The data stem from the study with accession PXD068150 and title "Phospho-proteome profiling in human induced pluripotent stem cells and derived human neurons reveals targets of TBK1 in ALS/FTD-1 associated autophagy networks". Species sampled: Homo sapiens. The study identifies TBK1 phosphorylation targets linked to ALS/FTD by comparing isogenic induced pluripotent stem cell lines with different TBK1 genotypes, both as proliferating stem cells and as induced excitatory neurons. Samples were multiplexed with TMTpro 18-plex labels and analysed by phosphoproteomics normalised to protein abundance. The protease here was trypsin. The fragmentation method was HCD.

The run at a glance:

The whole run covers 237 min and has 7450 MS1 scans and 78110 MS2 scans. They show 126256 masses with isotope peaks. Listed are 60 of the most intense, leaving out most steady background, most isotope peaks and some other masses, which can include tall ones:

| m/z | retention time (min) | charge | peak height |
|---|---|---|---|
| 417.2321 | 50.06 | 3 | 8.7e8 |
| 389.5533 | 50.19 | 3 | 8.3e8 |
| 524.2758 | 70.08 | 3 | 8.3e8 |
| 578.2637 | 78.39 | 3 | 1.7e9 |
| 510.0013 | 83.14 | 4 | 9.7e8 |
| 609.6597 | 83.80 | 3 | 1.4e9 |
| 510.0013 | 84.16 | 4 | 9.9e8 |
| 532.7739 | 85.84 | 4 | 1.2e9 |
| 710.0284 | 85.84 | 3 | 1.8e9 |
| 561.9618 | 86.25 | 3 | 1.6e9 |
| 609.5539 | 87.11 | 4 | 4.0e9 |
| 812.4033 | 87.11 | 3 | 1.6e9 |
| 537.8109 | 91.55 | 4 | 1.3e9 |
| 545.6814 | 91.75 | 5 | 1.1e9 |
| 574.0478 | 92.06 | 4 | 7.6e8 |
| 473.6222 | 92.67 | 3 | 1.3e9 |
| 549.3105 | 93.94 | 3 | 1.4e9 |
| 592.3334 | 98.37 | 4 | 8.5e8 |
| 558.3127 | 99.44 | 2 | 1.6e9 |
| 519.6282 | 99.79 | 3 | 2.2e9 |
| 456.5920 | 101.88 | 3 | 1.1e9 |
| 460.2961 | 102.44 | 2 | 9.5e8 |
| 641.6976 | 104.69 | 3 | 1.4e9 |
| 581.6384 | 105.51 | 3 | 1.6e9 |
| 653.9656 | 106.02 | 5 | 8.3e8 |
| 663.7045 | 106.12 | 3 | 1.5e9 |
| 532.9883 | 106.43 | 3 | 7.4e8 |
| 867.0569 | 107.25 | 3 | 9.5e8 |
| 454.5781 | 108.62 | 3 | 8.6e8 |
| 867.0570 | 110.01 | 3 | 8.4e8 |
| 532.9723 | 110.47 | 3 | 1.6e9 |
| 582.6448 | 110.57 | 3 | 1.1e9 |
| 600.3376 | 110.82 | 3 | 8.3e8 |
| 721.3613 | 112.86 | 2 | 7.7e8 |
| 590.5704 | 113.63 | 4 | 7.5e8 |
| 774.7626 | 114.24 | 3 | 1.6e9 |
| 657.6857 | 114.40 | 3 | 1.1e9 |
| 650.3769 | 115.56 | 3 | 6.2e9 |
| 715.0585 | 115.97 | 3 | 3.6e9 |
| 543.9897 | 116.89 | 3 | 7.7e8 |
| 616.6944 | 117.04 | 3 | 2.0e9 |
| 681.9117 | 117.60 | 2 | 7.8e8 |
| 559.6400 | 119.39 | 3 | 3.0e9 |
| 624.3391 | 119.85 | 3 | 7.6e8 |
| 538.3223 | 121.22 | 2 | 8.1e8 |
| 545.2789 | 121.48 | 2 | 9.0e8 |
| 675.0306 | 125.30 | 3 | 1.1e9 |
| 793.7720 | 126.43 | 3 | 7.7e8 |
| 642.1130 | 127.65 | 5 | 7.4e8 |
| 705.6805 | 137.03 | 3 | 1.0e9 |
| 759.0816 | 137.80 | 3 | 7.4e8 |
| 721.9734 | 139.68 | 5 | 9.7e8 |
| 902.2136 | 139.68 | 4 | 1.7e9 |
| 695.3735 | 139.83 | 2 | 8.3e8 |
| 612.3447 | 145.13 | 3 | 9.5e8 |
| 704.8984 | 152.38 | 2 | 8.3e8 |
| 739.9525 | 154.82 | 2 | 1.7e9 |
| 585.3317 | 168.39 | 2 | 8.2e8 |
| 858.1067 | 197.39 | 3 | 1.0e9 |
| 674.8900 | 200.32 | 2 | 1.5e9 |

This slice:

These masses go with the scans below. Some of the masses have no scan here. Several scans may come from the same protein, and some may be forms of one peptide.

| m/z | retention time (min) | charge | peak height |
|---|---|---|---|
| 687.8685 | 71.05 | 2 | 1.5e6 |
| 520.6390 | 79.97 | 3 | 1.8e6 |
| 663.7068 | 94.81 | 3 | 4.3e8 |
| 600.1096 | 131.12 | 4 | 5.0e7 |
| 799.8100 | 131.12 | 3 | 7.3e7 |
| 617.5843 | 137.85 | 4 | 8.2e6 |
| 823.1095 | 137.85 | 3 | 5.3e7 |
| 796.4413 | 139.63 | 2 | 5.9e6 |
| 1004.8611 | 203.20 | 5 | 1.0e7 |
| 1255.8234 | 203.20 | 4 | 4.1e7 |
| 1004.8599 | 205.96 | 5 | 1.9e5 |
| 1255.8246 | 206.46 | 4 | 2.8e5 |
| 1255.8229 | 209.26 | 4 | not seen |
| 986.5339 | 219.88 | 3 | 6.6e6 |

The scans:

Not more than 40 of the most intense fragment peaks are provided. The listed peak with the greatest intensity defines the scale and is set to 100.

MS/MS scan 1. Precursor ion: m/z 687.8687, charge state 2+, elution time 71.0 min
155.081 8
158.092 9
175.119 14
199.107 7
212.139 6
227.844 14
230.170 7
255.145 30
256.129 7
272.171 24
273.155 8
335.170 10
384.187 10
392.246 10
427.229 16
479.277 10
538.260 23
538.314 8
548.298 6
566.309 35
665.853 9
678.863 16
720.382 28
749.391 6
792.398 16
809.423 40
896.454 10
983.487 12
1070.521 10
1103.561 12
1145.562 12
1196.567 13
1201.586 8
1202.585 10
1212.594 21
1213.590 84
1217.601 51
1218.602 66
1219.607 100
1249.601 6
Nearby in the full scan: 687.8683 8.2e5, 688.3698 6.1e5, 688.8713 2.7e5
Putative peptide: (+304.21)-SSSPGPTGQPR - 99%
Source protein: Solute carrier family 25 member 3 (SLC25A3, Q00325)
Explained peaks:
y1-NH3	158.092
y1	175.119
y2-NH3	255.145
internal GPT	256.129
y2	272.171
internal PTGQ	384.187
b1	392.246
b2	479.277
internal PGPTGQ	538.260
a3	538.314
b3-H2O	548.298
b3	566.309
precursor-H2O^2	678.863
b5	720.382
y8-NH3	792.398
y8	809.423
y9	896.454
y10	983.487
b9	1103.561

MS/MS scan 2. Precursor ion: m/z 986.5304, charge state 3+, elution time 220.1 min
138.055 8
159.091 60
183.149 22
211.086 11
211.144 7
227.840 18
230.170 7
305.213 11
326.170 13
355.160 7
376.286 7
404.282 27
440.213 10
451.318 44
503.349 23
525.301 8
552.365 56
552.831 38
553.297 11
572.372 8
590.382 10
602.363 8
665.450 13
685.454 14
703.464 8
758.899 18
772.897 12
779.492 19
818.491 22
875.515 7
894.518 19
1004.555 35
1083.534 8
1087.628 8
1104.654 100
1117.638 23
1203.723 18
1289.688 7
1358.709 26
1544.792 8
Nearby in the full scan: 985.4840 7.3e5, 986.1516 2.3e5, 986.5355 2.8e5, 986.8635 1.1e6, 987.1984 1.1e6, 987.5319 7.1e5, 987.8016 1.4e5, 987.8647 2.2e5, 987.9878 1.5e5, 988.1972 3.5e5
Putative peptide: (+304.21)-VVSLNGELGDS(+79.97)WIVPLDNLTK(+304.21) - 60%; (+304.21)-VVS(+79.97)LNGELGDSWIVPLDNLTK(+304.21) - 35%
Localization is not certain.
Source protein: Podocalyxin (PODXL, O00592)
Explained peaks (best match):
immonium W	159.091
internal PL-CO	183.149
internal PL	211.144
intact tag	305.213
internal PLD	326.170
a1	376.286
b1	404.282
internal PLDN	440.213
y1	451.318
b2	503.349
y2	552.365
y7^2	552.831
internal PLDNL	553.297
b3-H2O	572.372
b3	590.382
y8^2	602.363
y3	665.450
b4-H2O	685.454
b4	703.464
y4	779.492
y5	894.518
y7-NH3	1087.628
y7	1104.654
y8	1203.723

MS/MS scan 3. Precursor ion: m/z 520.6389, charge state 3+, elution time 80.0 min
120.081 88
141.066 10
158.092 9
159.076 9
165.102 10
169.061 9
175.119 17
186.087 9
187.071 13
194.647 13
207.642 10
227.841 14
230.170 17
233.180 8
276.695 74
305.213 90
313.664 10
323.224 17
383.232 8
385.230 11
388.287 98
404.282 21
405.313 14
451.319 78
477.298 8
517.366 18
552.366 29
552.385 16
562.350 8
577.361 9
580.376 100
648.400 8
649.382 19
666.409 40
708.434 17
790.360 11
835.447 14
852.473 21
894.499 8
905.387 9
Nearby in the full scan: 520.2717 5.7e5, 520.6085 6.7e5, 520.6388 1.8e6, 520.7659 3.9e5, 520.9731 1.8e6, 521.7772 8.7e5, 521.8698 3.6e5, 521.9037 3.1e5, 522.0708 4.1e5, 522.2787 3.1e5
Putative peptide: K(+304.21)FQGENTK(+304.21) - 70%; (+304.21)-KFQGENTK(+304.21) - 20%
Localization is not certain.
Source protein: Coiled-coil domain-containing protein 124 (CCDC124, Q96CT7)
Explained peaks (best match):
immonium F	120.081
internal QG-CO	158.092
internal GE-CO	159.076
internal GE-H2O	169.061
internal QG	186.087
internal GE	187.071
intact tag	305.213
b4^2	383.232
a1	405.313
y1	451.319
y2	552.366
a2	552.385
b2	580.376
y3-H2O	648.400
y3-NH3	649.382
y3	666.409
b3	708.434
y5-NH3	835.447
y5	852.473
b5	894.499

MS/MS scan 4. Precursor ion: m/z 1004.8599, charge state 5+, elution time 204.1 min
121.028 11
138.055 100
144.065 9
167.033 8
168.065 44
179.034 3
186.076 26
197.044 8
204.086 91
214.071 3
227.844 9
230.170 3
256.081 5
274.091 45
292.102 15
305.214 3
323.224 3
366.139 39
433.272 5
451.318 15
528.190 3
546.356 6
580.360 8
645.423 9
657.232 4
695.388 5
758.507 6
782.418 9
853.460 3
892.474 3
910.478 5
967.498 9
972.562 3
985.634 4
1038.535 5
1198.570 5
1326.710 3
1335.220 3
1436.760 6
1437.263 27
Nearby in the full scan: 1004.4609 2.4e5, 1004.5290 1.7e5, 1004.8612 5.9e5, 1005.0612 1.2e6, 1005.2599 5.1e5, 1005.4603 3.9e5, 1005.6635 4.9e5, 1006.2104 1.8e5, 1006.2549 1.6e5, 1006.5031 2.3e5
Putative peptide: (+304.21)-QLVLNLTGNTLC(+57.02)AGGASDEK(+304.21) with an N-glycan of about 2351 Da, composition not settled - 90%
Source protein: Podocalyxin (PODXL, O00592)
Explained peaks:
oxonium HexNAc fragment	138.055
oxonium HexNAc fragment	144.065
oxonium HexNAc-2H2O	168.065
oxonium HexNAc-H2O	186.076
oxonium HexNAc	204.086
intact tag	305.214
oxonium HexHexNAc	366.139
b1	433.272
y1	451.318
oxonium Hex2HexNAc	528.190
b2	546.356
y2	580.360
b3	645.423
y3	695.388
b4	758.507
y4	782.418
y5	853.460
y6-H2O	892.474
y6	910.478
y7	967.498
b6	985.634
y8	1038.535
y9	1198.570
Y0^2	1335.220
Y1^2	1436.760

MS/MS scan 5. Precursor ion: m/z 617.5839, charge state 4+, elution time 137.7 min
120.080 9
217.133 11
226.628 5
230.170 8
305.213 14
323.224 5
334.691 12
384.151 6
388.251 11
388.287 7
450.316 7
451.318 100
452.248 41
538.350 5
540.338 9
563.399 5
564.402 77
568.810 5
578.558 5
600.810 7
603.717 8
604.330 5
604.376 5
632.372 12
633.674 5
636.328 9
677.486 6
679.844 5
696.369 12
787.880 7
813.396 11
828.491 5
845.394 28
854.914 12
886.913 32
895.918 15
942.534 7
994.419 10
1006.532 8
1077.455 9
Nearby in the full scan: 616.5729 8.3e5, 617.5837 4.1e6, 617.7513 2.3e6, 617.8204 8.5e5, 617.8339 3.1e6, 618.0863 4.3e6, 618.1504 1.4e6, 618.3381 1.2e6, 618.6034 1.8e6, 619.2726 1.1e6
Putative peptide: (+304.21)-M(+15.99)PFPVNHGASSEDTLLK(+304.21) - 99%
Source protein: Ubiquitin carboxyl-terminal hydrolase isozyme L1 (UCHL1, P09936)
Explained peaks:
immonium F	120.080
intact tag	305.213
y1	451.318
b1	452.248
y2	564.402
b8^2	600.810
b3-CH4SO	632.372
b9^2	636.328
y3	677.486
b10^2	679.844
b3	696.369
b12^2	787.880
b5-CH4SO	828.491
b13^2	845.394
b14-H2O^2	886.913
b14^2	895.918
b6-CH4SO	942.534
b6	1006.532

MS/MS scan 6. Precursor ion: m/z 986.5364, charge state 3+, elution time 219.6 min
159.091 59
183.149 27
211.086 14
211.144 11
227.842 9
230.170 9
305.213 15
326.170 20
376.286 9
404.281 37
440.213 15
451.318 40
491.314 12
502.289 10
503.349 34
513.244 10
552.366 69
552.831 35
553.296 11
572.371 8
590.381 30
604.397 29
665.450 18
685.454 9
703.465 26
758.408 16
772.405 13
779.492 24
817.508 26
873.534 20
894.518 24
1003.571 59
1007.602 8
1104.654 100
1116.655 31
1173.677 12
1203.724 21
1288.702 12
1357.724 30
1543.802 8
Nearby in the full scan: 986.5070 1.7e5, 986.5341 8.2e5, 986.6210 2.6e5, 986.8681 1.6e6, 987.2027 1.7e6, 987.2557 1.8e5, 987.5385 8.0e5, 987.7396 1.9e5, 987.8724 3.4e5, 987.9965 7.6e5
Putative peptide: (+304.21)-VVSLNGELGDS(+79.97)WIVPLDNLTK(+304.21) - 99%
Source protein: Podocalyxin (PODXL, O00592)
Explained peaks:
immonium W	159.091
internal PL-CO	183.149
internal PL	211.144
intact tag	305.213
internal PLD	326.170
a1	376.286
b1	404.281
internal PLDN	440.213
y1	451.318
b2	503.349
y2	552.366
y7^2	552.831
internal PLDNL	553.296
b3-H2O	572.371
b3	590.381
y3	665.450
b4-H2O	685.454
b4	703.465
y4	779.492
b5	817.508
y5	894.518
b7	1003.571
y6	1007.602
y7	1104.654
b8	1116.655
b9	1173.677
y8	1203.724
b10	1288.702
b11-H3PO4	1357.724
b12-H3PO4	1543.802

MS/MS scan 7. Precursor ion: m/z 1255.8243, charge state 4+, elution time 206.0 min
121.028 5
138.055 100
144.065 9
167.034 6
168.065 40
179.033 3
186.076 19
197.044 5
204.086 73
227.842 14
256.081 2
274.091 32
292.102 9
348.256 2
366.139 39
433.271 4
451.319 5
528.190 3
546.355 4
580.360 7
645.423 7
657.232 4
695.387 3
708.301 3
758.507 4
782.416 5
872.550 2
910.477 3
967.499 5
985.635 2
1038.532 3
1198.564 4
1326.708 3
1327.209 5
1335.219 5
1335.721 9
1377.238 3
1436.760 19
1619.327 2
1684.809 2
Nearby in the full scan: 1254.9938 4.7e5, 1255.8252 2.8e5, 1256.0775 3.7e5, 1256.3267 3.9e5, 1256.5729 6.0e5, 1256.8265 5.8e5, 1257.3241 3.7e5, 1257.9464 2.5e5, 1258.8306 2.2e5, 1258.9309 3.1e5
Putative peptide: (+304.21)-QLVLN(+2350.83)LTGNTLC(+57.02)AGGASDEK(+304.21) - 90%
Source protein: Podocalyxin (PODXL, O00592)
Explained peaks:
oxonium HexNAc fragment	138.055
oxonium HexNAc fragment	144.065
oxonium HexNAc-2H2O	168.065
oxonium HexNAc-H2O	186.076
oxonium HexNAc	204.086
oxonium NeuAc-H2O	274.091
oxonium NeuAc	292.102
oxonium HexHexNAc	366.139
b1	433.271
y1	451.319
oxonium Hex2HexNAc	528.190
b2	546.355
y2	580.360
b3	645.423
oxonium HexHexNAcNeuAc	657.232
y3	695.387
b4	758.507
y4	782.416
b5	872.550
y6	910.477
y7	967.499
b6	985.635
y8	1038.532
y9	1198.564
Y0^2	1335.219
Y0^2 M+1	1335.721
Y1^2	1436.760
Y3^2	1619.327
y14	1684.809

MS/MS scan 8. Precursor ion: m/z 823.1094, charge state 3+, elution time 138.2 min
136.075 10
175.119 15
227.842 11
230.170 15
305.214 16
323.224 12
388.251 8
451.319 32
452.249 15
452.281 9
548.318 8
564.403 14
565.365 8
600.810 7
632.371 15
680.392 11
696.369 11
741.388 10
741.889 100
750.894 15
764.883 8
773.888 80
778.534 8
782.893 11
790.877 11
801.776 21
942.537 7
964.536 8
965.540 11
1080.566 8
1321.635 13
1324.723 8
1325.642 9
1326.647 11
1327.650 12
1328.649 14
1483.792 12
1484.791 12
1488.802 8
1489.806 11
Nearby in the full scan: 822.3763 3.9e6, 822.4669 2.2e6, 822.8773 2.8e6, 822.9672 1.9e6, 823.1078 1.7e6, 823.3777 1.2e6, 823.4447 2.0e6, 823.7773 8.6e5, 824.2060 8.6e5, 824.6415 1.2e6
The same neutral mass as scan 5, in a different charge state. The peaks in common include scan 5's b1, b3, b8^2, y1 and y2.
Putative peptide: (+304.21)-M(+15.99)PFPVNHGASSEDTLLK(+304.21) - 90%
Source protein: Ubiquitin carboxyl-terminal hydrolase isozyme L1 (UCHL1, P09936)
Explained peaks:
intact tag	305.214
y1	451.319
b1	452.249
y2	564.403
b8^2	600.810
b3-CH4SO	632.371
b3	696.369
y4	778.534
precursor-CH4SO^3	801.776
b6-CH4SO	942.537
y10	1324.723

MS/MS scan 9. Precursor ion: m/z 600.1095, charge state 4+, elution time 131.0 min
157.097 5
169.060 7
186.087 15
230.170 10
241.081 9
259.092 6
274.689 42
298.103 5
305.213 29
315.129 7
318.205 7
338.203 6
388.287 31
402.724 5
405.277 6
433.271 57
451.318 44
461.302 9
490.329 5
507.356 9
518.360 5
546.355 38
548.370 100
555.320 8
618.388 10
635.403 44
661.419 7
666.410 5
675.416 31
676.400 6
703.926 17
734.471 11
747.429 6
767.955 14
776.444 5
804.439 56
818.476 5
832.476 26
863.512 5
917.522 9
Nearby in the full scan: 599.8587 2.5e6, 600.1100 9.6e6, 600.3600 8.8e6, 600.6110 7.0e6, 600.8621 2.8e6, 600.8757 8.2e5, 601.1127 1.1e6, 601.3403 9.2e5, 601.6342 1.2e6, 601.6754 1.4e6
Putative peptide: (+304.21)-QIEELK(+304.21)GQEVSPK(+304.21) - 99%
Source protein: Ubiquitin carboxyl-terminal hydrolase isozyme L1 (UCHL1, P09936)
Explained peaks:
internal GQ	186.087
internal EE-H2O	241.081
internal EE	259.092
y2^2	274.689
intact tag	305.213
internal GQE	315.129
y3^2	318.205
a1	405.277
b1	433.271
y1	451.318
internal K(+304.21)G	490.329
a2	518.360
b2	546.355
y2	548.370
internal K(+304.21)GQ	618.388
y3	635.403
b6-H2O^2	666.410
b6^2	675.416
b7^2	703.926
y4	734.471
internal K(+304.21)GQE	747.429
b8^2	767.955
a4	776.444
b4	804.439
b9^2	832.476
y5	863.512
b5	917.522

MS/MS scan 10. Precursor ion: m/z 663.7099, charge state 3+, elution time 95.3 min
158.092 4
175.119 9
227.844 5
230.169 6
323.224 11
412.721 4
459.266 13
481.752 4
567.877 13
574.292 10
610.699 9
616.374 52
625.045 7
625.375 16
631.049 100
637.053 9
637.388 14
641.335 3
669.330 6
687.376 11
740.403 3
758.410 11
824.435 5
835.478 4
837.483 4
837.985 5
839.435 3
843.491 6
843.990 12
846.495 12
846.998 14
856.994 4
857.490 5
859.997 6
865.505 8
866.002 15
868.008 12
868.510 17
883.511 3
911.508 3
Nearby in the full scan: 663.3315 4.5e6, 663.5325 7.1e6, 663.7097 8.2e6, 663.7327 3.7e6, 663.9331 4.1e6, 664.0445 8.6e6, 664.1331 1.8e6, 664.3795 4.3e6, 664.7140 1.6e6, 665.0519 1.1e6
Putative peptide: not identified

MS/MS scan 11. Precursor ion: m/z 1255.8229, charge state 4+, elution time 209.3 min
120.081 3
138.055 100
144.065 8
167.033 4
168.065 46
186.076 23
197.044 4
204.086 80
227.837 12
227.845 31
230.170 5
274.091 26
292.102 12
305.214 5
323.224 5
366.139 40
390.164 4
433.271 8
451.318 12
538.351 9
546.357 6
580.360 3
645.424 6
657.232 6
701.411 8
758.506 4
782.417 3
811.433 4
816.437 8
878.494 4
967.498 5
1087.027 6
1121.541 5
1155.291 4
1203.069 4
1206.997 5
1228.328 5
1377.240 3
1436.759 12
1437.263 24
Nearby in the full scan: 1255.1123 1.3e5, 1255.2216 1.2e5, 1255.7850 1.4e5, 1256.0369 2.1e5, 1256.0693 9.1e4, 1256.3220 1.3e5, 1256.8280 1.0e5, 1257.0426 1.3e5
Putative peptide: no confident match

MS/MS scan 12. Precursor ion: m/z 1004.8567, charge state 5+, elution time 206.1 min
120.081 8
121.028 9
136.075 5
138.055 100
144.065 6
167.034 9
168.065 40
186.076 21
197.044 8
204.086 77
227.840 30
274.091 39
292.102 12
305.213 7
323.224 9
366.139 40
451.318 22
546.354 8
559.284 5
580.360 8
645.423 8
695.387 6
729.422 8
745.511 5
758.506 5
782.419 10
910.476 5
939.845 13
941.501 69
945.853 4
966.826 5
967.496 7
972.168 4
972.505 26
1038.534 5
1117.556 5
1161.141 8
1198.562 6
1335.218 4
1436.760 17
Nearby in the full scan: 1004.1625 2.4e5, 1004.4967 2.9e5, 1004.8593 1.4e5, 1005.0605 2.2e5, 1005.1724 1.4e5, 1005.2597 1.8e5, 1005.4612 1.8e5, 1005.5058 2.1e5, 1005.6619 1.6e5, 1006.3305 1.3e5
Putative peptide: (+304.21)-QLVLNLTGNTLC(+57.02)AGGASDEK(+304.21), glycosylated (about 2351 Da of glycan, composition uncertain) - 90%
Source protein: Podocalyxin (PODXL, O00592)
Explained peaks:
oxonium HexNAc fragment	138.055
oxonium HexNAc fragment	144.065
oxonium HexNAc-2H2O	168.065
oxonium HexNAc-H2O	186.076
oxonium HexNAc	204.086
intact tag	305.213
oxonium HexHexNAc	366.139
y1	451.318
b2	546.354
y2	580.360
b3	645.423
y3	695.387
b4	758.506
y4	782.419
y6	910.476
y7	967.496
y8	1038.534
y9	1198.562
Y0^2	1335.218
Y1^2	1436.760

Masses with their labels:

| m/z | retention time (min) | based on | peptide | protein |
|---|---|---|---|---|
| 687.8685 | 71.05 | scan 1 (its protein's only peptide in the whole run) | (+304.21)-SSSPGPTGQPR | SLC25A3 (rests on one peptide) |
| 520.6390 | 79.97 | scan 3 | K(+304.21)FQGENTK(+304.21) (site uncertain) | CCDC124 |
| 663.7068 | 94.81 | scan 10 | unknown | - |
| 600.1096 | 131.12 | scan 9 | (+304.21)-QIEELK(+304.21)GQEVSPK(+304.21) | UCHL1 |
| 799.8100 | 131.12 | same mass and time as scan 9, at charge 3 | (+304.21)-QIEELK(+304.21)GQEVSPK(+304.21) | UCHL1 |
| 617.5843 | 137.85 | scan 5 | (+304.21)-M(+15.99)PFPVNHGASSEDTLLK(+304.21) | UCHL1 |
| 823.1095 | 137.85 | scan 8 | (+304.21)-M(+15.99)PFPVNHGASSEDTLLK(+304.21) | UCHL1 |
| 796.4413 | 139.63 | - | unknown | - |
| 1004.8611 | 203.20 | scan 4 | (+304.21)-QLVLNLTGNTLC(+57.02)AGGASDEK(+304.21), glycosylated (about 2351 Da of glycan, composition uncertain) | PODXL |
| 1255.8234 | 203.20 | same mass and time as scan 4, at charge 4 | (+304.21)-QLVLNLTGNTLC(+57.02)AGGASDEK(+304.21) with an N-glycan of about 2351 Da, composition not settled | PODXL |
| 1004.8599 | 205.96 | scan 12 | (+304.21)-QLVLNLTGNTLC(+57.02)AGGASDEK(+304.21) with an N-glycan of about 2351 Da, composition not settled | PODXL |
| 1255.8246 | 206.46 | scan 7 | (+304.21)-QLVLN(+2350.83)LTGNTLC(+57.02)AGGASDEK(+304.21) | PODXL |
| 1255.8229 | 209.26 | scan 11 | unknown | - |
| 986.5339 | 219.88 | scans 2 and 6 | (+304.21)-VVSLNGELGDS(+79.97)WIVPLDNLTK(+304.21) | PODXL |

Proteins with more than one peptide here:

- Scans 2, 4, 6, 7 and 12: 2 peptides of Podocalyxin (PODXL, O00592). These scans cover residues 356-375 and 527-547 of its 558 residues.
- Scans 5, 8 and 9: 2 peptides of Ubiquitin carboxyl-terminal hydrolase isozyme L1 (UCHL1, P09936). These scans cover residues 66-78 and 179-195 of its 223 residues.